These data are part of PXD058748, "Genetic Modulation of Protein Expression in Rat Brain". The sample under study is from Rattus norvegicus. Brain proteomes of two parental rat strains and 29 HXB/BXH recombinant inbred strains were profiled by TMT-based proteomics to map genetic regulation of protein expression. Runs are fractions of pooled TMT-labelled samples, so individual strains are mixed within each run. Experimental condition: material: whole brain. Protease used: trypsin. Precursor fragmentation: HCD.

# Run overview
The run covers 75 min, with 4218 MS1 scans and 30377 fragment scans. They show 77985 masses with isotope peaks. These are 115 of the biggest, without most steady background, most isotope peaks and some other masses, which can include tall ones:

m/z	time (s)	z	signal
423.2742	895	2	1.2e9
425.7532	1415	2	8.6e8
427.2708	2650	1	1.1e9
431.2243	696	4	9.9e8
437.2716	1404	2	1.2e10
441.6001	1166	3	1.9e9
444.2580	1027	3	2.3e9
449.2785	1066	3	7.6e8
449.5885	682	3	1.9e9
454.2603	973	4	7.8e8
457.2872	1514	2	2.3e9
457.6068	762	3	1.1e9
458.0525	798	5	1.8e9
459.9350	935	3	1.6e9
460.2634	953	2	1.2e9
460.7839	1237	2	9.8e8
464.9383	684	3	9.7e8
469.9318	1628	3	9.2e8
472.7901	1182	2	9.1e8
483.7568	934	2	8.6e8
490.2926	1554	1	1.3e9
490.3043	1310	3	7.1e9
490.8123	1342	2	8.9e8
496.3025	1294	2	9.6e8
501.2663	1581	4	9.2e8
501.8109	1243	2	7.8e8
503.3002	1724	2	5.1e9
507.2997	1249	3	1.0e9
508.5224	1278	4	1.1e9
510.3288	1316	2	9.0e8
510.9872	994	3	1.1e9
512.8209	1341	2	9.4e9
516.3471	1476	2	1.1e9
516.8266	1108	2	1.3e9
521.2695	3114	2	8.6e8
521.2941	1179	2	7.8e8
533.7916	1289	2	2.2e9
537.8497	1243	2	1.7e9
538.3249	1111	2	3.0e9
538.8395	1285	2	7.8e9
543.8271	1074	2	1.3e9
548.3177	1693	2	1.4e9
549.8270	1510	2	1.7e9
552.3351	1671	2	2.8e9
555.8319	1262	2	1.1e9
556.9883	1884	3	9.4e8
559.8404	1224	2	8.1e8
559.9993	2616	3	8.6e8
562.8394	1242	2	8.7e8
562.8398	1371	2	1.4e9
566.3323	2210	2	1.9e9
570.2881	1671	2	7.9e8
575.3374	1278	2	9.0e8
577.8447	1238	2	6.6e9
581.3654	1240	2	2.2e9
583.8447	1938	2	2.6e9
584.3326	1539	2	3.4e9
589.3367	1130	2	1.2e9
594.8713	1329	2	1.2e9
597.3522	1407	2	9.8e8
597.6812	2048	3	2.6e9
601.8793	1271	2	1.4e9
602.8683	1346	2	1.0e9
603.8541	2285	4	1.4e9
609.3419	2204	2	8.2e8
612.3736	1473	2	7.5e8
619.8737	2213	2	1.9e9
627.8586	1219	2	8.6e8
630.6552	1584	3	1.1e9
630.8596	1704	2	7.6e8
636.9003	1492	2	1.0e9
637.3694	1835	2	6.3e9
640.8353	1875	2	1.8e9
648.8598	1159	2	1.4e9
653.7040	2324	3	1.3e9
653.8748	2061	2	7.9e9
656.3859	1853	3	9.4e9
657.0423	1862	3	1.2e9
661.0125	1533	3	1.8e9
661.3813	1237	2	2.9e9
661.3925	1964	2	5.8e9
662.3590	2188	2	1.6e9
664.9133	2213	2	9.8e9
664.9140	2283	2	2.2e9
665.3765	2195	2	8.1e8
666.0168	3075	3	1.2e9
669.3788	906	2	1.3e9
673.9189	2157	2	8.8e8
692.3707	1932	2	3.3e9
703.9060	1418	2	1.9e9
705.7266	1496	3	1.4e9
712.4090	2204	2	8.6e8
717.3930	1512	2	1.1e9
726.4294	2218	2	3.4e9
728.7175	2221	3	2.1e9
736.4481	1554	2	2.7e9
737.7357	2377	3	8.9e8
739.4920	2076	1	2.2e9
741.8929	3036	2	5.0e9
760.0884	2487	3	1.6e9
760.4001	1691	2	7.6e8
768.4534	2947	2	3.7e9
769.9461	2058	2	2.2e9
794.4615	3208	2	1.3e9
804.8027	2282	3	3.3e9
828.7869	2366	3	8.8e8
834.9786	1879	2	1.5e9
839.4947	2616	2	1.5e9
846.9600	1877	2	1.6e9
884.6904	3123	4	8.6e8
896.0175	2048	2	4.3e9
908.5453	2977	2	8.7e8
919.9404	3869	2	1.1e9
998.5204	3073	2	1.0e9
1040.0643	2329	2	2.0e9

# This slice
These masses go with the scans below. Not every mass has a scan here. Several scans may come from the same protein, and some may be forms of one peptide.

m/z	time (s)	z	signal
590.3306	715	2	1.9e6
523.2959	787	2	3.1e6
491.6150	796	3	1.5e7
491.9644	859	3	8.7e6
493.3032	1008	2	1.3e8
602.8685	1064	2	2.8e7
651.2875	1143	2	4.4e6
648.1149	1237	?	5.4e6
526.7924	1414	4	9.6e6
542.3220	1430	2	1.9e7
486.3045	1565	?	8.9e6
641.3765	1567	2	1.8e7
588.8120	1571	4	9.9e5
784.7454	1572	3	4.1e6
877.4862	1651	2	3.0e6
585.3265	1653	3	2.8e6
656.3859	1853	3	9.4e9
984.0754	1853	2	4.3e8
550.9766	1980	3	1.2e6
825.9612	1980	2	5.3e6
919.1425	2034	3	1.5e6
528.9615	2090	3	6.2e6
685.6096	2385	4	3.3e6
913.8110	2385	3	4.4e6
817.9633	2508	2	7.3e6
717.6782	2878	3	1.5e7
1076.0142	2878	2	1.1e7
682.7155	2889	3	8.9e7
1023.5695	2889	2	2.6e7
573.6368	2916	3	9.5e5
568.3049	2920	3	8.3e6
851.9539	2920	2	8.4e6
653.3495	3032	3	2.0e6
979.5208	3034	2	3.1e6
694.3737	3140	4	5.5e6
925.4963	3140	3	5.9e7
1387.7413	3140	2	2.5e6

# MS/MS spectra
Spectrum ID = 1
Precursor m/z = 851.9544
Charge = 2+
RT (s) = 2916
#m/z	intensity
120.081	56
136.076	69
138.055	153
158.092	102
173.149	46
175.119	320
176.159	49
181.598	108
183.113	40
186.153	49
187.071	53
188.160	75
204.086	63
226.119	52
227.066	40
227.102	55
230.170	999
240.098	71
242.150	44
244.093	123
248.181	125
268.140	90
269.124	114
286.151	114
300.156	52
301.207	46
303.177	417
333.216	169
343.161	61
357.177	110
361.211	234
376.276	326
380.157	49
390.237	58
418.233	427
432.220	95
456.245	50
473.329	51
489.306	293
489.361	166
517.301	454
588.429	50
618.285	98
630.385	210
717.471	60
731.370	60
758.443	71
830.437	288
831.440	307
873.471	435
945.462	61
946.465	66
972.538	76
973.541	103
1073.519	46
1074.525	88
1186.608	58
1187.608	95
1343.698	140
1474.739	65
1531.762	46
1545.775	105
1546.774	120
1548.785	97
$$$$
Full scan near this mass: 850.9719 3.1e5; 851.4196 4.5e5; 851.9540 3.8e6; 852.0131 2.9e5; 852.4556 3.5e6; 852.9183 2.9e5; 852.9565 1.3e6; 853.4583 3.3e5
Call: (+229.16)-MGVIQDVLGEEQR
Probability correct: 0.99
Source protein: Rho GTPase-activating protein 35 (Arhgap35, P81128)
Identified fragments: 158.092 (y1-NH3); 175.119 (y1); 187.071 (int GE); 230.170 (cleaved tag); 242.150 (int IQ); 244.093 (int QD); 286.151 (y2-NH3); 300.156 (int LGE); 303.177 (y2); 333.216 (a1); 343.161 (int QDV); 357.177 (int IQD); 361.211 (b1); 390.237 (a2); 418.233 (b2); 432.220 (y3); 456.245 (int VIQD); 489.306 (a3); 517.301 (b3); 618.285 (y5); 630.385 (b4); 731.370 (y6); 758.443 (b5); 830.437 (y7); 831.440 (y7 13C); 873.471 (b6); 945.462 (y8); 946.465 (y8 13C); 972.538 (b7); 1073.519 (y9); 1186.608 (y10)

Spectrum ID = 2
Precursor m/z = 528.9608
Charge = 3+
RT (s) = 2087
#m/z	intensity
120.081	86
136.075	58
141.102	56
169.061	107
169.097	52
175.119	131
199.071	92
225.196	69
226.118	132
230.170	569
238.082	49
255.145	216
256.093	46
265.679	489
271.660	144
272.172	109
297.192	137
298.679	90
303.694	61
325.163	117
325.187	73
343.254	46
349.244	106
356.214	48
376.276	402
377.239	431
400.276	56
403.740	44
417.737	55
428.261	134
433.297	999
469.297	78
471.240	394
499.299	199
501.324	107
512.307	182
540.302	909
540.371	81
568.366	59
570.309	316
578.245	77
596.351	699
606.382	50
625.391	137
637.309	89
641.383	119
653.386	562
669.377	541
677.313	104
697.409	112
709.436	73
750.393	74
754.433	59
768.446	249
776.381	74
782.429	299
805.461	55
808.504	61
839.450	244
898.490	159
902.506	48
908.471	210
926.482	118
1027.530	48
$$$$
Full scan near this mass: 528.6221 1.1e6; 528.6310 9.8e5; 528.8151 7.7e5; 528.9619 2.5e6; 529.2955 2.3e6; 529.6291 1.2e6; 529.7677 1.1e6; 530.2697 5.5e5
Call: (+229.16)-FYIEGSEPGK(+229.16)
Probability correct: 0.99
Source protein: Mitochondrial import inner membrane translocase subunit Tim21 (Timm21, Q5U2X7)
Identified fragments: 120.081 (imm(F)); 136.075 (imm(Y)); 230.170 (cleaved tag); 265.679 (y3^2+); 349.244 (a1); 376.276 (y1); 377.239 (b1); 433.297 (y2); 512.307 (a2); 540.302 (b2); 625.391 (a3); 641.383 (y4-H2O); 653.386 (b3); 754.433 (a4); 782.429 (b4); 839.450 (b5); 898.490 (a6); 908.471 (b6-H2O); 926.482 (b6)

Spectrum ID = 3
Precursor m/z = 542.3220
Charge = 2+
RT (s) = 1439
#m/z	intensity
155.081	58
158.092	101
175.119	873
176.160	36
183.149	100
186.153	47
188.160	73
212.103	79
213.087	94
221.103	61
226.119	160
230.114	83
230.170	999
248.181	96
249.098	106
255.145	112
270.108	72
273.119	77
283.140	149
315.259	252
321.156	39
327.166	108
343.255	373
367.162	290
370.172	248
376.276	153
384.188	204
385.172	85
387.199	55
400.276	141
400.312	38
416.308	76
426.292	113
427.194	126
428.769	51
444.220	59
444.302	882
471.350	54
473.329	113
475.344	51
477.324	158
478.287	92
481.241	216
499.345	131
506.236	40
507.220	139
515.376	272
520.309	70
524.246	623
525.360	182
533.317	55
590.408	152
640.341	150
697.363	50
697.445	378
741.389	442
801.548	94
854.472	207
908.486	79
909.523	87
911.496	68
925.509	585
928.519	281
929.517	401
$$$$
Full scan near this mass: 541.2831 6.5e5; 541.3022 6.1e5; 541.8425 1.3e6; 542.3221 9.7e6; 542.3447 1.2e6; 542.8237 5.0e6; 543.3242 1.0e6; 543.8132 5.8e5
Call: (+229.16)-LTVPGPDR
Probability correct: 0.98
Source protein: NAD(+) hydrolase SARM1 (Sarm1, D3ZUM2)
Identified fragments: 155.081 (int PG); 158.092 (y1-NH3); 175.119 (y1); 213.087 (int PD); 230.170 (cleaved tag); 270.108 (int GPD); 273.119 (y2-NH3); 315.259 (a1); 343.255 (b1); 367.162 (int PGPD); 370.172 (y3-NH3); 387.199 (y3); 416.308 (a2); 426.292 (b2-H2O); 427.194 (y4-NH3); 444.220 (y4); 444.302 (b2); 515.376 (a3); 524.246 (y5-NH3); 525.360 (b3-H2O); 533.317 (p-H2O^2+); 640.341 (y6); 697.445 (b5); 741.389 (y7); 909.523 (b7)

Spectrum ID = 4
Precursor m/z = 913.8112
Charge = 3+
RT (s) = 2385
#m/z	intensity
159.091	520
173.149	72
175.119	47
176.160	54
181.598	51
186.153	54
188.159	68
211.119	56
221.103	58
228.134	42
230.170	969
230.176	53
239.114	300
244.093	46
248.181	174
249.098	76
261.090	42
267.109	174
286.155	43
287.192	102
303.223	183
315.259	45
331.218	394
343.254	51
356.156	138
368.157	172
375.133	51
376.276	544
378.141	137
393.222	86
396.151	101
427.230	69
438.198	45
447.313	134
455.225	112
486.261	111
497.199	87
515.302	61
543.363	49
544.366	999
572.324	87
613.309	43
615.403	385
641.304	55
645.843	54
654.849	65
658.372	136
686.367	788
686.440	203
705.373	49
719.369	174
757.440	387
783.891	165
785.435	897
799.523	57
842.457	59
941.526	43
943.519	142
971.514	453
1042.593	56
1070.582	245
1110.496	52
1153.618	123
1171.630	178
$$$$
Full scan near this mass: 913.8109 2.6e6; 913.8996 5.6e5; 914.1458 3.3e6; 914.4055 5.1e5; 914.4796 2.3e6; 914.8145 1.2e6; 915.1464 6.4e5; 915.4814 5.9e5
Call: (+229.16)-TPSGNVWVTHEEMENLAAPAK(+229.16)
Probability correct: 0.99
Source protein: PTPRF interacting protein alpha 2 (Ppfia2, A0A8I6AM56)
Identified fragments: 159.091 (imm(W)); 211.119 (int TH-CO); 221.103 (int TH-H2O); 228.134 (int NL); 230.170 (cleaved tag); 239.114 (int TH); 244.093 (int EN); 249.098 (int HE-H2O); 261.090 (int EM); 267.109 (int HE); 286.155 (int VW); 303.223 (a1); 331.218 (b1); 356.156 (int PSGN); 368.157 (int THE); 375.133 (int MEN); 376.276 (y1); 378.141 (int HEE-H2O); 396.151 (int HEE); 447.313 (y2); 455.225 (int PSGNV); 497.199 (int THEE); 515.302 (b3); 544.366 (y3); 572.324 (b4); 615.403 (y4); 641.304 (int PSGNVW); 645.843 (b10-H2O^2+); 654.849 (b10^2+); 658.372 (a5); 686.367 (b5); 686.440 (y5); 719.369 (b11^2+); 757.440 (a6); 783.891 (b12^2+); 785.435 (b6); 799.523 (y6); 943.519 (a7); 971.514 (b7); 1042.593 (a8); 1070.582 (b8); 1153.618 (b9-H2O); 1171.630 (b9)

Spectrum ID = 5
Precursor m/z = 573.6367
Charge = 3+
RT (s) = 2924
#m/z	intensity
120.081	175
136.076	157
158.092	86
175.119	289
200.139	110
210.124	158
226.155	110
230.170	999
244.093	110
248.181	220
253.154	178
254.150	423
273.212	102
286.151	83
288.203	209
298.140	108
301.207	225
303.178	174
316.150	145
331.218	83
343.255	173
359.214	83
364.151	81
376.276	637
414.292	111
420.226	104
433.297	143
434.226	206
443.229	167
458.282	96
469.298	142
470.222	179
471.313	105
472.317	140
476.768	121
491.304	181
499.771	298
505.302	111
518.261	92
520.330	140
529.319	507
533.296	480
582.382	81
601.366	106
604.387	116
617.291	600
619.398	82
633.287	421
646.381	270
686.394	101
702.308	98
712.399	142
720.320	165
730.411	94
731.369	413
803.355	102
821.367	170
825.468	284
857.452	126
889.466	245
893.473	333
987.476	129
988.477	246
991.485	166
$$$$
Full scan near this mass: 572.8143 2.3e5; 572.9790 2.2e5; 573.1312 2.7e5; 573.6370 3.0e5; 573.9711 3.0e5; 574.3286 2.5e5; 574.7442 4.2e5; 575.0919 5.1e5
Against scan 1, the neutral mass is about 15.99 Da heavier. The peaks in common include scan 1's y1, y2 and y6. Shifted by that mass: scan 1's b2 to 434.226, b3 to 533.296, b4 to 646.381, b6 to 889.466.
Call: (+229.16)-M(+15.99)GVIQDVLGEEQR
Probability correct: 0.99
Source protein: Rho GTPase-activating protein 35 (Arhgap35, P81128)
Identified fragments: 158.092 (y1-NH3); 175.119 (y1); 230.170 (cleaved tag); 286.151 (y2-NH3); 303.178 (y2); 434.226 (b2); 469.298 (b3-CH4SO); 505.302 (a3); 533.296 (b3); 582.382 (b4-CH4SO); 646.381 (b4); 731.369 (y6); 825.468 (b6-CH4SO); 889.466 (b6)

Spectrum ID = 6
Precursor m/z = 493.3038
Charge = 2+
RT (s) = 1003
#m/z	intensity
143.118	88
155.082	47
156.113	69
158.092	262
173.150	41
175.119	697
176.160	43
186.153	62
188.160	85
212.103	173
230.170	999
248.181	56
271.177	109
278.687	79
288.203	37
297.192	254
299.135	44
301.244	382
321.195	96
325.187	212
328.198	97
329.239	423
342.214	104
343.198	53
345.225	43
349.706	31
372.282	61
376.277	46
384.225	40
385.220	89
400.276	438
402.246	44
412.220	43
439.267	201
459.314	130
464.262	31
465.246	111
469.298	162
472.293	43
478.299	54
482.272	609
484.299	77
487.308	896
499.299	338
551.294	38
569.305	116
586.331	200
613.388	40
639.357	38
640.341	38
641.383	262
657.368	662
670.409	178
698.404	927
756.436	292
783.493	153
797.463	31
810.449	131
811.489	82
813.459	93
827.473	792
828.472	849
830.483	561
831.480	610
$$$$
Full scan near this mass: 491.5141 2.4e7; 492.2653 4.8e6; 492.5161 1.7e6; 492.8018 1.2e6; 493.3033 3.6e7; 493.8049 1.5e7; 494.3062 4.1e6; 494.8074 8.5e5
Call: (+229.16)-VASPGGLR
Probability correct: 0.99
Source protein: ATP-sensitive inward rectifier potassium channel 10 (Kcnj10, P49655)
Identified fragments: 155.082 (int PG); 158.092 (y1-NH3); 175.119 (y1); 212.103 (int PGG); 230.170 (cleaved tag); 271.177 (y2-NH3); 288.203 (y2); 299.135 (int SPGG); 301.244 (a1); 325.187 (int PGGL); 328.198 (y3-NH3); 329.239 (b1); 345.225 (y3); 372.282 (a2); 385.220 (y4-NH3); 400.276 (b2); 402.246 (y4); 459.314 (a3); 469.298 (b3-H2O); 482.272 (y5-NH3); 484.299 (p-H2O^2+); 487.308 (b3); 499.299 (y5); 569.305 (y6-NH3); 586.331 (y6); 613.388 (a5); 639.357 (y7-H2O); 640.341 (y7-NH3); 641.383 (b5); 657.368 (y7); 670.409 (a6); 698.404 (b6); 783.493 (a7); 811.489 (b7)

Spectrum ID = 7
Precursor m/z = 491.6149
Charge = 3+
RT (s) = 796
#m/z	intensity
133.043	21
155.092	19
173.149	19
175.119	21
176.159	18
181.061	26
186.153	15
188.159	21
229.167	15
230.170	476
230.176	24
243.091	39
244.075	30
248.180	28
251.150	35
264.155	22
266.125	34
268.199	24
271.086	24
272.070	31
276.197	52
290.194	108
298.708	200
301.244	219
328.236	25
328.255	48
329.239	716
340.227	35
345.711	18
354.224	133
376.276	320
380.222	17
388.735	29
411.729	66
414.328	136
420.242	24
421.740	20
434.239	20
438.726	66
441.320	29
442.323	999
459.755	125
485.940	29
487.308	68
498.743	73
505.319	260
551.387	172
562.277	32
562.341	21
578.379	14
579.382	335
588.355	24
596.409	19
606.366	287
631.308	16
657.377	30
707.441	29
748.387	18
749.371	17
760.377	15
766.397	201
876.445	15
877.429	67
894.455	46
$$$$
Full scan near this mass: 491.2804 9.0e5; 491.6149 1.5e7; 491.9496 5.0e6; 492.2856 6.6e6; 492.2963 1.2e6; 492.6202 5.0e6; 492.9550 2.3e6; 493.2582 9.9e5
Call: (+229.16)-VIHQC(+57.02)TEK(+229.16)
Probability correct: 0.99
Source protein: Cytochrome P450 4X1 (Cyp4x1, Q8K4D6)
Identified fragments: 133.043 (imm(C(cam))); 230.170 (cleaved tag); 251.150 (int IH); 266.125 (int HQ); 290.194 (b3^2+); 301.244 (a1); 329.239 (b1); 345.711 (b4-NH3^2+); 354.224 (b4^2+); 376.276 (y1); 414.328 (a2); 434.239 (b5^2+); 438.726 (y5-H2O^2+); 442.323 (b2); 485.940 (p-NH3^3+); 487.308 (y2-H2O); 505.319 (y2); 551.387 (a3); 579.382 (b3); 588.355 (y3-H2O); 606.366 (y3); 707.441 (b4); 748.387 (y4-H2O); 749.371 (y4-NH3); 766.397 (y4); 876.445 (y5-H2O); 877.429 (y5-NH3); 894.455 (y5)

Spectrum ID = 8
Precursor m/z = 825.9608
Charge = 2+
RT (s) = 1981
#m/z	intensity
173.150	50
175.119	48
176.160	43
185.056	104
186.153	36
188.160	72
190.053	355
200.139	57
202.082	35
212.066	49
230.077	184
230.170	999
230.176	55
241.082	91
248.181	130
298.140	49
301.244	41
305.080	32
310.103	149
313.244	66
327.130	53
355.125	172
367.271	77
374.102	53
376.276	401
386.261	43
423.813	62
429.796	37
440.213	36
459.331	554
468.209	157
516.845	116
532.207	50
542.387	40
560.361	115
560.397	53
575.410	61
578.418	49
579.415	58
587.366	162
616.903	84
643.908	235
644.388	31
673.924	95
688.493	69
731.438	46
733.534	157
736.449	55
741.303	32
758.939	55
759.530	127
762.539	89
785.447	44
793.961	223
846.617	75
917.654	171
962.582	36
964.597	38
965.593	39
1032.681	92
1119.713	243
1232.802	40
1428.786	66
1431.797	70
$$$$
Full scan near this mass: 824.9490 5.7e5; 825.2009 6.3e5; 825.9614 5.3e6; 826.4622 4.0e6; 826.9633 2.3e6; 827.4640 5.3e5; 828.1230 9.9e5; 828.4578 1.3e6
Call: (+42.01)-M(+15.99)DNLSDALK(+229.16)K(+229.16)
Probability correct: 0.99
Source protein: Rap1 GTPase-GDP dissociation stimulator 1 (Rap1gds1, A0A0G2K1D2)
Identified fragments: 190.053 (b1); 230.170 (cleaved tag); 241.082 (b2-CH4SO); 305.080 (b2); 355.125 (b3-CH4SO); 376.276 (y1); 468.209 (b4-CH4SO); 516.845 (y5^2+); 532.207 (b4); 542.387 (int ALK(+229.16)); 560.361 (y6^2+); 616.903 (y7^2+); 673.924 (y8^2+); 731.438 (y9^2+); 733.534 (y2); 741.303 (b7-CH4SO); 793.961 (p-CH4SO^2+); 846.617 (y3); 917.654 (y4); 1032.681 (y5); 1119.713 (y6); 1232.802 (y7)

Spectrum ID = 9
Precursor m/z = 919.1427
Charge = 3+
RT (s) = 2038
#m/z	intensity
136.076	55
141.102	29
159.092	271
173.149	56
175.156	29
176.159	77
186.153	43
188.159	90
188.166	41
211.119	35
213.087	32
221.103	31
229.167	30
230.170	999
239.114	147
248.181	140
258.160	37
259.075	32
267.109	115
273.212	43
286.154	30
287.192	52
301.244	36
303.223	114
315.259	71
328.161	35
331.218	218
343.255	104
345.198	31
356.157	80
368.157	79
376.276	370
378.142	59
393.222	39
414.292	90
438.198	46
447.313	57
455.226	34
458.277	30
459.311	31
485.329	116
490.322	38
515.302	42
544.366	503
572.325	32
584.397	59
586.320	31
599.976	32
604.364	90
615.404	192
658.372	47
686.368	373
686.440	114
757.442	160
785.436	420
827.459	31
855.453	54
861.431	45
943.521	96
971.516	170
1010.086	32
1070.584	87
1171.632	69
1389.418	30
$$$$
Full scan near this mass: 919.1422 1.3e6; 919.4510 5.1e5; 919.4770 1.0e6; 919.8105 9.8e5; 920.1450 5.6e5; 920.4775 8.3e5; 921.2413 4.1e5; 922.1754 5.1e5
Against scan 4, the neutral mass is about 15.99 Da heavier. Shared peaks include scan 4's b7, b8, b9, y1, y2, y3, y4 and y5.
Call: (+229.16)-TPSGNVWVTHEEM(+15.99)ENLAAPAK(+229.16)
Probability correct: 0.99
Source protein: PTPRF interacting protein alpha 2 (Ppfia2, A0A8I6AM56)
Identified fragments: 159.092 (imm(W)); 211.119 (int TH-CO); 221.103 (int TH-H2O); 230.170 (cleaved tag); 239.114 (int TH); 258.160 (int VW-CO); 267.109 (int HE); 286.154 (int VW); 303.223 (a1); 331.218 (b1); 356.157 (int PSGN); 368.157 (int THE); 376.276 (y1); 447.313 (y2); 455.226 (int PSGNV); 515.302 (b3); 544.366 (y3); 572.325 (b4); 586.320 (y9-H2O^2+); 615.404 (y4); 658.372 (a5); 686.368 (b5); 686.440 (y5); 757.442 (a6); 785.436 (b6); 943.521 (a7); 971.516 (b7); 1070.584 (b8); 1171.632 (b9)

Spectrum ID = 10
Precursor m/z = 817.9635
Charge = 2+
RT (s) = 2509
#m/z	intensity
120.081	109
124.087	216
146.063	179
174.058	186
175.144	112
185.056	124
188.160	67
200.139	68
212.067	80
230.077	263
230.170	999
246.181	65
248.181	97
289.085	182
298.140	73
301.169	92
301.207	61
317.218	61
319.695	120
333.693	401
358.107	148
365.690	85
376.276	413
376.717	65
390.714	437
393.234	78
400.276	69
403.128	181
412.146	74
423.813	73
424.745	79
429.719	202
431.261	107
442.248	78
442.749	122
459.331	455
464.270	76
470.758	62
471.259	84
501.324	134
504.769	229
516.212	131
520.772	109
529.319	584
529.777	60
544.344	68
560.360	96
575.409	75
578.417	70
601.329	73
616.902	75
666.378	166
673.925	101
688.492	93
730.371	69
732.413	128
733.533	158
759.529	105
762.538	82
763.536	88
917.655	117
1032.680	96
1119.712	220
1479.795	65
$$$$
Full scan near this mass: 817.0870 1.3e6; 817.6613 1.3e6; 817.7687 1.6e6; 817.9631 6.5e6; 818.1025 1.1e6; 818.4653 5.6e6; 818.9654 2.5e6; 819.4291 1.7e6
Against scan 8, this peptide measures about 15.99 Da lighter. The peaks in common include that scan's y1, y2, y4, y5, y6, y6^2+, y7^2+ and y8^2+. Moved by the same mass: scan 8's b1 to 174.058, b2 to 289.085, b4 to 516.212.
Call: (+42.01)-MDNLSDALK(+229.16)K(+229.16)
Probability correct: 0.99
Source protein: Rap1 GTPase-GDP dissociation stimulator 1 (Rap1gds1, A0A0G2K1D2)
Identified fragments: 146.063 (a1); 174.058 (b1); 230.170 (cleaved tag); 289.085 (b2); 376.276 (y1); 403.128 (b3); 516.212 (b4); 560.360 (y6^2+); 616.902 (y7^2+); 673.925 (y8^2+); 733.533 (y2); 917.655 (y4); 1032.680 (y5); 1119.712 (y6)

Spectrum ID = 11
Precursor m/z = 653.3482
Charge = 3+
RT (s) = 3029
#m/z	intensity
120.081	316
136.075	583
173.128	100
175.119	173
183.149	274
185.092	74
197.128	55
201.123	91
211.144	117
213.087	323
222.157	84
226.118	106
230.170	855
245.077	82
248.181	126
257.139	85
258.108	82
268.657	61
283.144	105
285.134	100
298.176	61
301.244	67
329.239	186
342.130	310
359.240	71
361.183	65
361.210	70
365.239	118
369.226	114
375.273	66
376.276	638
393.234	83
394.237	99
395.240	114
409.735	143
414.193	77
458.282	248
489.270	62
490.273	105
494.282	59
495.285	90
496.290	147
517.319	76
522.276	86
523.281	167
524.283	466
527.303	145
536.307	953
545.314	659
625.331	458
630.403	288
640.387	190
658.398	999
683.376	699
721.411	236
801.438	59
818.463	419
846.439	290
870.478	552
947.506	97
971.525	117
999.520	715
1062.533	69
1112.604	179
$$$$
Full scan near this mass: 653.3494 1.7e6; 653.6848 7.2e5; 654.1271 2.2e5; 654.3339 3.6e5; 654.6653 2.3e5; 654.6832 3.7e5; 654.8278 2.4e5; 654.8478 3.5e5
Call: (+229.16)-VESLPDELYFC(+57.02)K(+229.16)
Probability correct: 0.99
Source protein: Volume-regulated anion channel subunit LRRC8C (Lrrc8c, Q498T9)
Identified fragments: 120.081 (imm(F)); 136.075 (imm(Y)); 173.128 (int SL-CO); 183.149 (int LP-CO); 185.092 (int PD-CO); 201.123 (int SL); 211.144 (int LP); 213.087 (int PD); 230.170 (cleaved tag); 245.077 (int DE); 268.657 (y2^2+); 298.176 (int SLP); 301.244 (a1); 329.239 (b1); 342.130 (int PDE); 376.276 (y1); 458.282 (b2); 517.319 (a3); 527.303 (b3-H2O); 536.307 (y2); 545.314 (b3); 630.403 (a4); 640.387 (b4-H2O); 658.398 (b4); 683.376 (y3); 846.439 (y4); 870.478 (b6); 971.525 (a7); 999.520 (b7); 1112.604 (b8)

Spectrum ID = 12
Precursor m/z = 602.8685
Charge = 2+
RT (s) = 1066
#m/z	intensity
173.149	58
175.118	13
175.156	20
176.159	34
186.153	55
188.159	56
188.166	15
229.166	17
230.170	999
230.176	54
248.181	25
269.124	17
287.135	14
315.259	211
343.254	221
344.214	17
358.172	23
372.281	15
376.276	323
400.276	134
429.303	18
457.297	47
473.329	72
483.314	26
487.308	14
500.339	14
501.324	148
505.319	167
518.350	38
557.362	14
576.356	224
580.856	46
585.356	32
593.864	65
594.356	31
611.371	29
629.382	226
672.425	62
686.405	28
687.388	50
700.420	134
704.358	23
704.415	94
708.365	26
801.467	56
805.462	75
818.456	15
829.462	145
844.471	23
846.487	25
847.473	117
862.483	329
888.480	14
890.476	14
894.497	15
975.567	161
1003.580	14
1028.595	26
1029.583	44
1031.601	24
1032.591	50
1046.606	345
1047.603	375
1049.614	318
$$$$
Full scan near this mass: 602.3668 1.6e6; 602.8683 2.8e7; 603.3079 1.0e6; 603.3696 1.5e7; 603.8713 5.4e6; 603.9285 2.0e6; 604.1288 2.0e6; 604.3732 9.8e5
Call: (+229.16)-LGTQAEK(+229.16)
Probability correct: 0.99
Source protein: PTPRF interacting protein alpha 2 (Ppfia2, A0A8I6AM56)
Identified fragments: 230.170 (cleaved tag); 269.124 (int GTQ-H2O); 287.135 (int GTQ); 315.259 (a1); 343.254 (b1); 358.172 (int GTQA); 372.281 (a2); 376.276 (y1); 400.276 (b2); 473.329 (a3); 483.314 (b3-H2O); 487.308 (y2-H2O); 501.324 (b3); 505.319 (y2); 576.356 (y3); 593.864 (p-H2O^2+); 594.356 (p-NH3^2+); 611.371 (b4-H2O); 629.382 (b4); 672.425 (a5); 686.405 (y4-H2O); 687.388 (y4-NH3); 700.420 (b5); 704.415 (y4); 801.467 (a6); 805.462 (y5); 829.462 (b6); 844.471 (y6-H2O); 862.483 (y6)

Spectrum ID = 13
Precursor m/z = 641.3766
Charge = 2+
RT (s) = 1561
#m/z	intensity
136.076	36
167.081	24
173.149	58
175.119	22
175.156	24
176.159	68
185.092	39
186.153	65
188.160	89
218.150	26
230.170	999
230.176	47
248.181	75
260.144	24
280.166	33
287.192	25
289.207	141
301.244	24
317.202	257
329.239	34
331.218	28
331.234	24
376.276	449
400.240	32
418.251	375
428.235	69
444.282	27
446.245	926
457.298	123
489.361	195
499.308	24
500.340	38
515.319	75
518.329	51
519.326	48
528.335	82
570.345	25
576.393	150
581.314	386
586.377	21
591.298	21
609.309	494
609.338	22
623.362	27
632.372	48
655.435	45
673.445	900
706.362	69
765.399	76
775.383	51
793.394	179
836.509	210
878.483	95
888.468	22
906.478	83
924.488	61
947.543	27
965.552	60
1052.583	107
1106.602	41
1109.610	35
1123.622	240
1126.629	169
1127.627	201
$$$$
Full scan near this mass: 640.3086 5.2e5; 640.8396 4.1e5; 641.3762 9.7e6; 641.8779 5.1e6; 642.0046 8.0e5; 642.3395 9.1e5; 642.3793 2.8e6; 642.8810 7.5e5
Call: (+229.16)-SEYPSLK(+229.16)
Probability correct: 0.99
Source protein: NPC intracellular cholesterol transporter 2 (Npc2, F7FJQ3)
Identified fragments: 136.076 (imm(Y)); 167.081 (int PS-H2O); 185.092 (int PS); 230.170 (cleaved tag); 289.207 (a1); 317.202 (b1); 376.276 (y1); 418.251 (a2); 428.235 (b2-H2O); 446.245 (b2); 489.361 (y2); 576.393 (y3); 581.314 (a3); 591.298 (b3-H2O); 609.309 (b3); 632.372 (p-H2O^2+); 655.435 (y4-H2O); 673.445 (y4); 706.362 (b4); 765.399 (a5); 775.383 (b5-H2O); 793.394 (b5); 836.509 (y5); 878.483 (a6); 888.468 (b6-H2O); 906.478 (b6); 947.543 (y6-H2O); 965.552 (y6)

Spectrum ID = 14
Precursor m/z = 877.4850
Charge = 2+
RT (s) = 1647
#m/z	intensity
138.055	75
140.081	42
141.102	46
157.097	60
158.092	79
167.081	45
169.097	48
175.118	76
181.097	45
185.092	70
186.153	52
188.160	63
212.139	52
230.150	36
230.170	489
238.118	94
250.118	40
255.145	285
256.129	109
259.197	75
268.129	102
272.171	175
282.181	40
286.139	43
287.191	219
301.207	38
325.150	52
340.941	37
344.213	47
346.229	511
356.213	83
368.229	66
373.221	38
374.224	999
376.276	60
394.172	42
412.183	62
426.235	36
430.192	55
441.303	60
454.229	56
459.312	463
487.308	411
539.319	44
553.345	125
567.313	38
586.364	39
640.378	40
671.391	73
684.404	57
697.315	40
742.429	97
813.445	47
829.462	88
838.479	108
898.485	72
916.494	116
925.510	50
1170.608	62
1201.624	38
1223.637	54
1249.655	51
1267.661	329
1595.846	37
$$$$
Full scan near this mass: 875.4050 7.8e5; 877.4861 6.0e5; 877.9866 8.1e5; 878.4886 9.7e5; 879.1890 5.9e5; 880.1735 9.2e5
Call: (+229.16)-GSIPSASSPTSPALPR
Probability correct: 0.99
Source protein: SH3 and multiple ankyrin repeat domains protein 1 (Shank1, Q9WV48)
Identified fragments: 141.102 (int PA-CO); 157.097 (int PS-CO); 158.092 (y1-NH3); 167.081 (int PS-H2O); 169.097 (int PA); 175.118 (y1); 185.092 (int PS); 230.170 (cleaved tag); 238.118 (int PSA-H2O); 255.145 (y2-NH3); 256.129 (int PSA); 259.197 (a1); 268.129 (int SPT-H2O); 272.171 (y2); 282.181 (int PAL); 286.139 (int SPT); 287.191 (b1); 346.229 (a2); 356.213 (b2-H2O); 368.229 (y3-NH3); 374.224 (b2); 430.192 (int PSASS); 454.229 (int PTSPA); 459.312 (a3); 487.308 (b3); 553.345 (y5); 567.313 (int PTSPAL); 640.378 (y6); 671.391 (b5); 742.429 (b6); 829.462 (b7); 838.479 (y8); 898.485 (b8-H2O); 916.494 (b8); 925.510 (y9); 1170.608 (y12); 1201.624 (b11); 1249.655 (y13-H2O); 1267.661 (y13)

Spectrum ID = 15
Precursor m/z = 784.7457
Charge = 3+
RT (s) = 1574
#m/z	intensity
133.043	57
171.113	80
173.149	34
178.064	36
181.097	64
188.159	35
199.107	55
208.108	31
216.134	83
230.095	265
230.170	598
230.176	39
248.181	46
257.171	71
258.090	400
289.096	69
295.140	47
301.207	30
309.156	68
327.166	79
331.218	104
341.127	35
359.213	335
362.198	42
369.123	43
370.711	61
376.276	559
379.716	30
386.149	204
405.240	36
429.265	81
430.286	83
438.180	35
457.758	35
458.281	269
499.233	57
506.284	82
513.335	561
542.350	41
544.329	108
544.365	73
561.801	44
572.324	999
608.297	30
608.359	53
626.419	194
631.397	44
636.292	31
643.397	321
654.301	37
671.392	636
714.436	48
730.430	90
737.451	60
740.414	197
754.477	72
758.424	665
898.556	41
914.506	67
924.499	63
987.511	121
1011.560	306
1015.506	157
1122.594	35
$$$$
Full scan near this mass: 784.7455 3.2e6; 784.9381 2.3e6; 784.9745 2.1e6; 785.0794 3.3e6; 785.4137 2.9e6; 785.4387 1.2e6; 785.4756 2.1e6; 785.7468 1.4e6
Call: (+229.16)-EVNVSPC(+57.02)PTQPC(+57.02)QLHK(+229.16)
Probability correct: 0.99
Source protein: NPC intracellular cholesterol transporter 2 (Npc2, F7FJQ3)
Identified fragments: 133.043 (imm(C(cam))); 171.113 (int PT-CO); 181.097 (int PT-H2O); 199.107 (int PT); 230.095 (int PC(+57.02)-CO); 230.170 (cleaved tag); 257.171 (y2^2+); 258.090 (int PC(+57.02)); 289.096 (int C(+57.02)Q); 309.156 (int PTQ-H2O); 327.166 (int PTQ); 331.218 (a1); 359.213 (b1); 376.276 (y1); 386.149 (int QPC(+57.02)); 430.286 (a2); 457.758 (y5^2+); 458.281 (b2); 499.233 (int PC(+57.02)QL); 506.284 (y6^2+); 513.335 (y2); 544.329 (a3); 561.801 (y7-NH3^2+); 572.324 (b3); 626.419 (y3); 636.292 (int PC(+57.02)QLH); 643.397 (a4); 671.392 (b4); 730.430 (a5); 737.451 (y4-NH3); 740.414 (b5-H2O); 754.477 (y4); 758.424 (b5); 914.506 (y5); 987.511 (a7); 1011.560 (y6); 1015.506 (b7); 1122.594 (y7-NH3)
Probably mixed in: (+229.16)-AQLEPVASPAK(+229.16), charge 2, m/z 784.97; its peaks: 429.265 (b2); 542.350 (b3); 544.365 (y3); 631.397 (y4); 898.556 (y7)

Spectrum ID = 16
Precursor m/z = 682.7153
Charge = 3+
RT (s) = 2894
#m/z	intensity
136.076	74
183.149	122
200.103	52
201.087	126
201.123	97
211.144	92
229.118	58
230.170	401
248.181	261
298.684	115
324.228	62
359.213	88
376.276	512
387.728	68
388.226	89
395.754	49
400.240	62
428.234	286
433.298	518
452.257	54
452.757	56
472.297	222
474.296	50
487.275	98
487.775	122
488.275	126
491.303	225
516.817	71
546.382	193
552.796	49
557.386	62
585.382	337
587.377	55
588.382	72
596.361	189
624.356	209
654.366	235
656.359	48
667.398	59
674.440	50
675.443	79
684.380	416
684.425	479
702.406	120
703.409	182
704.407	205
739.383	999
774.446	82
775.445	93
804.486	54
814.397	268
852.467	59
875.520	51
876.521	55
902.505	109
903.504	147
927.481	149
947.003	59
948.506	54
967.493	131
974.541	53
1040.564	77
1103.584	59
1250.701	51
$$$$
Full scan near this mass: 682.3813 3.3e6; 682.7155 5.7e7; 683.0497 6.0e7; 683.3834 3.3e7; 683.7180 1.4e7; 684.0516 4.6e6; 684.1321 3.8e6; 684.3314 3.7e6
Call: (+229.16)-MLIDAQAEAAEQLGK(+229.16)
Probability correct: 0.99
Source protein: Rap1 GTPase-GDP dissociation stimulator 1 (Rap1gds1, A0A0G2K1D2)
Identified fragments: 230.170 (cleaved tag); 376.276 (y1); 433.298 (y2); 474.296 (b2); 546.382 (y3); 587.377 (b3); 674.440 (y4); 702.406 (b4)

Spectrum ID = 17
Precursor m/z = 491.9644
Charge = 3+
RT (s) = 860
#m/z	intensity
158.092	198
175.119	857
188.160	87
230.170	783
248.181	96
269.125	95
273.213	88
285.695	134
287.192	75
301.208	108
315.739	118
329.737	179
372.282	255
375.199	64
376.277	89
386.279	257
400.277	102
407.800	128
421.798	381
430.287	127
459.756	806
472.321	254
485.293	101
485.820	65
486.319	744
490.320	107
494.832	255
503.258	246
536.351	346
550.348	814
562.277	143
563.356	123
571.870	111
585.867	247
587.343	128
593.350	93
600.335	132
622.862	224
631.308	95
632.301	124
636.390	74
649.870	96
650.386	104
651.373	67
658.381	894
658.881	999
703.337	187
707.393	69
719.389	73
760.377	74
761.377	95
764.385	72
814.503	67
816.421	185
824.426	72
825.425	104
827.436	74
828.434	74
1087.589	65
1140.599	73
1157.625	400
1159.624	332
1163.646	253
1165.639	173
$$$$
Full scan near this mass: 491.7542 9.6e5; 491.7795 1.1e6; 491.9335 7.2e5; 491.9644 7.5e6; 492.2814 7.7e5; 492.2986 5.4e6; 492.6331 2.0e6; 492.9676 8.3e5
Call: (+229.16)-AK(+229.16)LAEQAER
Probability correct: 0.99
Source protein: 14-3-3 protein zeta/delta (Ywhaz, P63102) (or a close relative)
Identified fragments: 158.092 (y1-NH3); 175.119 (y1); 230.170 (cleaved tag); 273.213 (a1); 301.208 (b1); 329.737 (b2^2+); 375.199 (y3); 386.279 (b3^2+); 421.798 (b4^2+); 486.319 (b5^2+); 503.258 (y4); 550.348 (b6^2+); 585.867 (b7^2+); 587.343 (y8^2+); 632.301 (y5); 650.386 (b8^2+); 703.337 (y6); 816.421 (y7)

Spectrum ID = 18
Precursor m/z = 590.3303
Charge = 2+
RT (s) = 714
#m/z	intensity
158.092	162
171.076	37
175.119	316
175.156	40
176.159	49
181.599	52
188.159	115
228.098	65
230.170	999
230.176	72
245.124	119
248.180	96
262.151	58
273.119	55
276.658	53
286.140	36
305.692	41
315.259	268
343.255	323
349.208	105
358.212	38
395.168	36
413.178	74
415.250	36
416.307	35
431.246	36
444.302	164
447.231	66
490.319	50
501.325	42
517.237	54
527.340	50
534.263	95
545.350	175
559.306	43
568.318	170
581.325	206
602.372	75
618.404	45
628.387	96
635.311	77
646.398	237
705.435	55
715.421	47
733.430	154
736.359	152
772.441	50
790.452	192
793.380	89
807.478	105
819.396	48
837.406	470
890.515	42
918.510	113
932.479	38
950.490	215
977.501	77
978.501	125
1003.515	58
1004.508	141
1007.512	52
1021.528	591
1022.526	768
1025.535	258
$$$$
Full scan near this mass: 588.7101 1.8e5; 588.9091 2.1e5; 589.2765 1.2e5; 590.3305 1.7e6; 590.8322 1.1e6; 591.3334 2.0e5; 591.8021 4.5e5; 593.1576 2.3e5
Call: (+229.16)-LTTTSGQSR
Probability correct: 0.99
Source protein: PTPRF interacting protein alpha 2 (Ppfia2, A0A8I6AM56)
Identified fragments: 158.092 (y1-NH3); 175.119 (y1); 230.170 (cleaved tag); 245.124 (y2-NH3); 262.151 (y2); 273.119 (int SGQ); 315.259 (a1); 343.255 (b1); 416.307 (a2); 444.302 (b2); 447.231 (y4); 517.237 (y5-NH3); 527.340 (b3-H2O); 534.263 (y5); 545.350 (b3); 581.325 (p-H2O^2+); 618.404 (a4); 628.387 (b4-H2O); 635.311 (y6); 646.398 (b4); 705.435 (a5); 715.421 (b5-H2O); 733.430 (b5); 736.359 (y7); 772.441 (b6-H2O); 790.452 (b6); 819.396 (y8-H2O); 837.406 (y8); 890.515 (a7); 918.510 (b7)

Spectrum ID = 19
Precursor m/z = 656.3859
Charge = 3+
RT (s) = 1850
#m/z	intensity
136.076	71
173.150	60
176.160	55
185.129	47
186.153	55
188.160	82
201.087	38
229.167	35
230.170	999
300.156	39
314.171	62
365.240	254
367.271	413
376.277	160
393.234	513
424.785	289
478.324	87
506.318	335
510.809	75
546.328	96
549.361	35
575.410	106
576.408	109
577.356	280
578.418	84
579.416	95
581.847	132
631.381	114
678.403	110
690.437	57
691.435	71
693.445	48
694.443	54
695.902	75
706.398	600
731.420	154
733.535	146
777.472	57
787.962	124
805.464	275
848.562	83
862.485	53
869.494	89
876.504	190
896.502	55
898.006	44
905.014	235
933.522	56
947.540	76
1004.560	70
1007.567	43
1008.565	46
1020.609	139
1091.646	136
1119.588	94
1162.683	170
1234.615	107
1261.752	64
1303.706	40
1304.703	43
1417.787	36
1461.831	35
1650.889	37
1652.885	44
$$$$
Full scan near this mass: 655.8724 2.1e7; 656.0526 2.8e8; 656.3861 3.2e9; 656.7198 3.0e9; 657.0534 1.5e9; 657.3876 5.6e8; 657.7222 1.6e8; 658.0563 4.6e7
Call: (+229.16)-YLAEVAAGDDK(+229.16)K(+229.16)
Probability correct: 0.99
Source protein: 14-3-3 protein zeta/delta (Ywhaz, P63102)
Identified fragments: 136.076 (imm(Y)); 185.129 (int LA); 201.087 (int AE); 230.170 (cleaved tag); 300.156 (int AEV); 314.171 (int LAE); 365.240 (a1); 367.271 (y2^2+); 376.277 (y1); 393.234 (b1); 424.785 (y3^2+); 478.324 (a2); 506.318 (b2); 510.809 (y5^2+); 546.328 (y6^2+); 549.361 (a3); 577.356 (b3); 581.847 (y7^2+); 631.381 (y8^2+); 678.403 (a4); 695.902 (y9^2+); 706.398 (b4); 731.420 (y10^2+); 733.535 (y2); 777.472 (a5); 787.962 (y11^2+); 805.464 (b5); 848.562 (y3); 876.504 (b6); 947.540 (b7); 1004.560 (b8); 1020.609 (y5); 1091.646 (y6); 1119.588 (b9); 1162.683 (y7); 1234.615 (b10); 1261.752 (y8); 1461.831 (y10)

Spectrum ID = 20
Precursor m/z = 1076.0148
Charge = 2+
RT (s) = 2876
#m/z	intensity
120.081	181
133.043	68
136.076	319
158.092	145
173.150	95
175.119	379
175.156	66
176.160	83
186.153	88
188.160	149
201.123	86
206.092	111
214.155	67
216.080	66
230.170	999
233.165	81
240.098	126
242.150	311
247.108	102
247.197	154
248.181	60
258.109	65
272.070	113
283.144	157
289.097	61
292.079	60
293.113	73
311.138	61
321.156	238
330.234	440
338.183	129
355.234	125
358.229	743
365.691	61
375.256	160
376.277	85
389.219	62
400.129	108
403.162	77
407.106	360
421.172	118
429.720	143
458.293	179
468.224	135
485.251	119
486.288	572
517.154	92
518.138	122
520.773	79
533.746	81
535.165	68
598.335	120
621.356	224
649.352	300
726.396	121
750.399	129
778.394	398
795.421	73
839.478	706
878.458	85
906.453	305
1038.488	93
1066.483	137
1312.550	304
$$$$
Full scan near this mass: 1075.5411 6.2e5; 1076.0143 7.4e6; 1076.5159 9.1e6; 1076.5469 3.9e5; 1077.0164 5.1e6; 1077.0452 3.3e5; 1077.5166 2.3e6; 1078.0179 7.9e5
Call: (+229.16)-QQYEQC(+57.02)MDLQLFYR
Probability correct: 0.99
Source protein: Spectrin alpha chain, non-erythrocytic 1 (Sptan1, P16086)
Identified fragments: 120.081 (imm(F)); 133.043 (imm(C(cam))); 136.076 (imm(Y)); 158.092 (y1-NH3); 175.119 (y1); 214.155 (int LQ-CO); 230.170 (cleaved tag); 240.098 (int EQ-H2O); 242.150 (int LQ); 258.109 (int EQ); 283.144 (int FY-CO); 289.097 (int QC(+57.02)); 292.079 (int C(+57.02)M); 293.113 (int YE); 311.138 (int FY); 321.156 (y2-NH3); 330.234 (a1); 338.183 (y2); 355.234 (int LQL); 358.229 (b1); 389.219 (int QLF); 403.162 (int QYE-H2O); 407.106 (int C(+57.02)MD); 421.172 (int QYE); 458.293 (a2); 468.224 (y3-NH3); 485.251 (y3); 486.288 (b2); 535.165 (int QC(+57.02)MD); 598.335 (y4); 621.356 (a3); 649.352 (b3); 726.396 (y5); 750.399 (a4); 778.394 (b4); 839.478 (y6); 878.458 (a5); 906.453 (b5); 1038.488 (a6); 1066.483 (b6); 1312.550 (b8)

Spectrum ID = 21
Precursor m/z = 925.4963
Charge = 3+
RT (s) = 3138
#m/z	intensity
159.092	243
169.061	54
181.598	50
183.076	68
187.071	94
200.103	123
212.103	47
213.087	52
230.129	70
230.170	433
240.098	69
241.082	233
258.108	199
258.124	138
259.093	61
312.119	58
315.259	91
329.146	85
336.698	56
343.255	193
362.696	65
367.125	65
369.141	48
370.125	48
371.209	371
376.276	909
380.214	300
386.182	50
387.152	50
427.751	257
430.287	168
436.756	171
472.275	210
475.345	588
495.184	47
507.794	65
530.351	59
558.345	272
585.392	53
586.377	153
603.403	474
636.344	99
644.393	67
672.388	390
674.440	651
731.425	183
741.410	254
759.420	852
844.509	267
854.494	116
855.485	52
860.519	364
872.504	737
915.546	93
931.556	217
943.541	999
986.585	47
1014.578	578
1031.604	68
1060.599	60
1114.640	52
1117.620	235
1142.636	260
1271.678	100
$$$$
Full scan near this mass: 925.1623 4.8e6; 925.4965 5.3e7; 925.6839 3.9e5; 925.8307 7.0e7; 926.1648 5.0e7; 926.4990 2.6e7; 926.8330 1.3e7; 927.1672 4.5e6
Call: (+229.16)-LSQNSLAAQEEGSLGEAWAQVK(+229.16)
Probability correct: 0.99
Source protein: Growth arrest-specific protein 7 (Gas7, O55148)
Identified fragments: 159.092 (imm(W)); 169.061 (int EG-H2O); 187.071 (int EG); 200.103 (int AQ); 230.129 (int AW-CO); 230.170 (cleaved tag); 240.098 (int QE-H2O); 241.082 (int EE-H2O); 258.108 (int QE); 258.124 (int AW); 259.093 (int EE); 315.259 (a1); 329.146 (int AQE); 343.255 (b1); 369.141 (int QEE-H2O); 376.276 (y1); 386.182 (int WAQ); 387.152 (int QEE); 430.287 (b2); 475.345 (y2); 530.351 (a3); 558.345 (b3); 585.392 (y3-H2O); 586.377 (y3-NH3); 603.403 (y3); 644.393 (a4); 672.388 (b4); 674.440 (y4); 731.425 (a5); 741.410 (b5-H2O); 759.420 (b5); 844.509 (a6); 854.494 (b6-H2O); 855.485 (b6-NH3); 860.519 (y5); 872.504 (b6); 915.546 (a7); 931.556 (y6); 943.541 (b7); 986.585 (a8); 1014.578 (b8); 1060.599 (y7); 1114.640 (a9); 1117.620 (y8); 1142.636 (b9); 1271.678 (b10)

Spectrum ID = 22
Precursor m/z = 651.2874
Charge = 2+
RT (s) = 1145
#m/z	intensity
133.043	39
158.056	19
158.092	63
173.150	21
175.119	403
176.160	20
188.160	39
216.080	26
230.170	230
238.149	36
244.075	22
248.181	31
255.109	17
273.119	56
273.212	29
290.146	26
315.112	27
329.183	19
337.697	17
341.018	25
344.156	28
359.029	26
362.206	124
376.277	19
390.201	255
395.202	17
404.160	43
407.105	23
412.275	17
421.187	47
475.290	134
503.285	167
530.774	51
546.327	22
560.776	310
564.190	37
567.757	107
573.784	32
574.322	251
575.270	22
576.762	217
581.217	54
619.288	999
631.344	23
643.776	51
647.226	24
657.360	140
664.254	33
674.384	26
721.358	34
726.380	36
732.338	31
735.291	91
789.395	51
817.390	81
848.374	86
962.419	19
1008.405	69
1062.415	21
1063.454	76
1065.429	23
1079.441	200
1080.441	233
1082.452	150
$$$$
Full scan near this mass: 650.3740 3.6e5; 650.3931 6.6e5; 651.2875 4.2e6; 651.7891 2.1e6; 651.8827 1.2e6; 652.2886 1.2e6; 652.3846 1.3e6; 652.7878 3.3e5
Call: (+229.16)-C(+57.02)IAM(+15.99)C(+57.02)MDR
Probability correct: 0.99
Source protein: Mitochondrial import inner membrane translocase subunit Tim13 (Timm13, P62076)
Identified fragments: 133.043 (imm(C(cam))); 158.092 (y1-NH3); 175.119 (y1); 230.170 (cleaved tag); 273.119 (y2-NH3); 290.146 (y2); 362.206 (a1); 390.201 (b1); 404.160 (y3-NH3); 407.105 (int C(+57.02)MD); 421.187 (y3); 475.290 (a2); 503.285 (b2); 546.327 (a3); 564.190 (y4-NH3); 574.322 (b3); 581.217 (y4); 619.288 (p-CH4SO^2+); 657.360 (b4-CH4SO); 664.254 (y5-CH4SO); 721.358 (b4); 735.291 (y6-CH4SO); 817.390 (b5-CH4SO); 848.374 (y7-CH4SO); 1063.454 (b7-CH4SO)

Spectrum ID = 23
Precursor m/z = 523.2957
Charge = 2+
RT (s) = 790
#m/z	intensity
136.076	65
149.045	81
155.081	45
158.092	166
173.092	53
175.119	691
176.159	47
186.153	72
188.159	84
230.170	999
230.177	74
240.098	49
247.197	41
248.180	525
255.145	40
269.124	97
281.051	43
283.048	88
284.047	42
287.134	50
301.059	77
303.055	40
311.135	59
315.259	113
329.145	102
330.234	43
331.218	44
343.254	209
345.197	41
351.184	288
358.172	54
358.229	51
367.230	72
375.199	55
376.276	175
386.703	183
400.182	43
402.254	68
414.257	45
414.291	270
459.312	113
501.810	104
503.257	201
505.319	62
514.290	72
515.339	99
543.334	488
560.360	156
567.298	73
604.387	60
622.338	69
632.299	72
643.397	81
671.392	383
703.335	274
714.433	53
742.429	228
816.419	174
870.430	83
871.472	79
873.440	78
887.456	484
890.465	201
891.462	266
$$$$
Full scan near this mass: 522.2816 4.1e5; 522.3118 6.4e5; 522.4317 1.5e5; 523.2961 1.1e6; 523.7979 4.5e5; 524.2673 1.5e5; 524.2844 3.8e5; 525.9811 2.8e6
Compared with scan 17, this peptide measures about 428.29 Da lighter. Recurring here: scan 17's y1, y3, y4, y5 and y6.
Call: (+229.16)-LAEQAER
Probability correct: 0.99
Source protein: 14-3-3 protein zeta/delta (Ywhaz, P63102) (or a close relative)
Identified fragments: 158.092 (y1-NH3); 175.119 (y1); 230.170 (cleaved tag); 287.134 (y2-NH3); 311.135 (int AEQ-H2O); 315.259 (a1); 329.145 (int AEQ); 343.254 (b1); 358.172 (y3-NH3); 375.199 (y3); 400.182 (int AEQA); 414.291 (b2); 503.257 (y4); 514.290 (p-H2O^2+); 515.339 (a3); 543.334 (b3); 632.299 (y5); 643.397 (a4); 671.392 (b4); 703.335 (y6); 714.433 (a5); 742.429 (b5); 871.472 (b6)

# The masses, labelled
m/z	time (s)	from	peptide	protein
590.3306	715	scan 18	(+229.16)-LTTTSGQSR	Ppfia2
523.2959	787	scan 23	(+229.16)-LAEQAER	Ywhaz (or a close relative)
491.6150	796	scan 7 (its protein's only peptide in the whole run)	(+229.16)-VIHQC(+57.02)TEK(+229.16)	Cyp4x1 (rests on one peptide)
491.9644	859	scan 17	(+229.16)-AK(+229.16)LAEQAER	Ywhaz (or a close relative)
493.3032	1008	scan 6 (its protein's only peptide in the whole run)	(+229.16)-VASPGGLR	Kcnj10 (rests on one peptide)
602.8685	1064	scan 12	(+229.16)-LGTQAEK(+229.16)	Ppfia2
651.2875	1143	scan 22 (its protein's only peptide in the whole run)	(+229.16)-C(+57.02)IAM(+15.99)C(+57.02)MDR	Timm13 (rests on one peptide)
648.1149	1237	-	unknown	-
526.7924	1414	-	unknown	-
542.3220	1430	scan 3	(+229.16)-LTVPGPDR	Sarm1
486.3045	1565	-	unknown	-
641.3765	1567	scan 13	(+229.16)-SEYPSLK(+229.16)	Npc2
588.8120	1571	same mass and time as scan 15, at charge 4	(+229.16)-EVNVSPC(+57.02)PTQPC(+57.02)QLHK(+229.16)	Npc2
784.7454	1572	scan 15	(+229.16)-EVNVSPC(+57.02)PTQPC(+57.02)QLHK(+229.16)	Npc2
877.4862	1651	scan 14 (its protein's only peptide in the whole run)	(+229.16)-GSIPSASSPTSPALPR	Shank1 (rests on one peptide)
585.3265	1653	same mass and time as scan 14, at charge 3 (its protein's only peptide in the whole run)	(+229.16)-GSIPSASSPTSPALPR	Shank1 (rests on one peptide)
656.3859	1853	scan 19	(+229.16)-YLAEVAAGDDK(+229.16)K(+229.16)	Ywhaz
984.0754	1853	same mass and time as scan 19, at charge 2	(+229.16)-YLAEVAAGDDK(+229.16)K(+229.16)	Ywhaz
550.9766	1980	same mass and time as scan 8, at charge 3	(+42.01)-M(+15.99)DNLSDALK(+229.16)K(+229.16)	Rap1gds1
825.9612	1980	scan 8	(+42.01)-M(+15.99)DNLSDALK(+229.16)K(+229.16)	Rap1gds1
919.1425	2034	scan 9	(+229.16)-TPSGNVWVTHEEM(+15.99)ENLAAPAK(+229.16)	Ppfia2
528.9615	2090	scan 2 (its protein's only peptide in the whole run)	(+229.16)-FYIEGSEPGK(+229.16)	Timm21 (rests on one peptide)
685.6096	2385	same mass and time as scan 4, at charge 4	(+229.16)-TPSGNVWVTHEEMENLAAPAK(+229.16)	Ppfia2
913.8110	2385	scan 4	(+229.16)-TPSGNVWVTHEEMENLAAPAK(+229.16)	Ppfia2
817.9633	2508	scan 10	(+42.01)-MDNLSDALK(+229.16)K(+229.16)	Rap1gds1
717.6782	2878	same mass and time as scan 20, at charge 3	(+229.16)-QQYEQC(+57.02)MDLQLFYR	Sptan1
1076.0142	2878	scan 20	(+229.16)-QQYEQC(+57.02)MDLQLFYR	Sptan1
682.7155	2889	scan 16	(+229.16)-MLIDAQAEAAEQLGK(+229.16)	Rap1gds1
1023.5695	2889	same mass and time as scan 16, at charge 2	(+229.16)-MLIDAQAEAAEQLGK(+229.16)	Rap1gds1
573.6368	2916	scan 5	(+229.16)-M(+15.99)GVIQDVLGEEQR	Arhgap35
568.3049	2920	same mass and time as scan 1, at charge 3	(+229.16)-MGVIQDVLGEEQR	Arhgap35
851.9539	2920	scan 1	(+229.16)-MGVIQDVLGEEQR	Arhgap35
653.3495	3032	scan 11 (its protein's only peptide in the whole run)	(+229.16)-VESLPDELYFC(+57.02)K(+229.16)	Lrrc8c (rests on one peptide)
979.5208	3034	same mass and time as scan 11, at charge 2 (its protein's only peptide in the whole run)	(+229.16)-VESLPDELYFC(+57.02)K(+229.16)	Lrrc8c (rests on one peptide)
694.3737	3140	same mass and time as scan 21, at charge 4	(+229.16)-LSQNSLAAQEEGSLGEAWAQVK(+229.16)	Gas7
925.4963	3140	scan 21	(+229.16)-LSQNSLAAQEEGSLGEAWAQVK(+229.16)	Gas7
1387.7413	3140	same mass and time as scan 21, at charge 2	(+229.16)-LSQNSLAAQEEGSLGEAWAQVK(+229.16)	Gas7

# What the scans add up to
- Scans 4, 9, 12 and 18: 3 peptides of PTPRF interacting protein alpha 2 (Ppfia2, A0A8I6AM56). These scans cover residues 872-878, 979-999 and 1229-1237 of its 1261 residues.
- Scans 8, 10 and 16: 2 peptides of Rap1 GTPase-GDP dissociation stimulator 1 (Rap1gds1, A0A0G2K1D2). These scans cover residues 1-10 and 428-442 of its 607 residues.
- Scans 13 and 15: 2 peptides of NPC intracellular cholesterol transporter 2 (Npc2, F7FJQ3). These scans cover residues 68-83 and 149-155 of its 181 residues.
- Scans 17, 19 and 23: 3 peptides of 14-3-3 protein zeta/delta (Ywhaz, P63102). These scans cover residues 10-18 and 128-139 of its 245 residues. 2 of the peptides could also come from a close relative.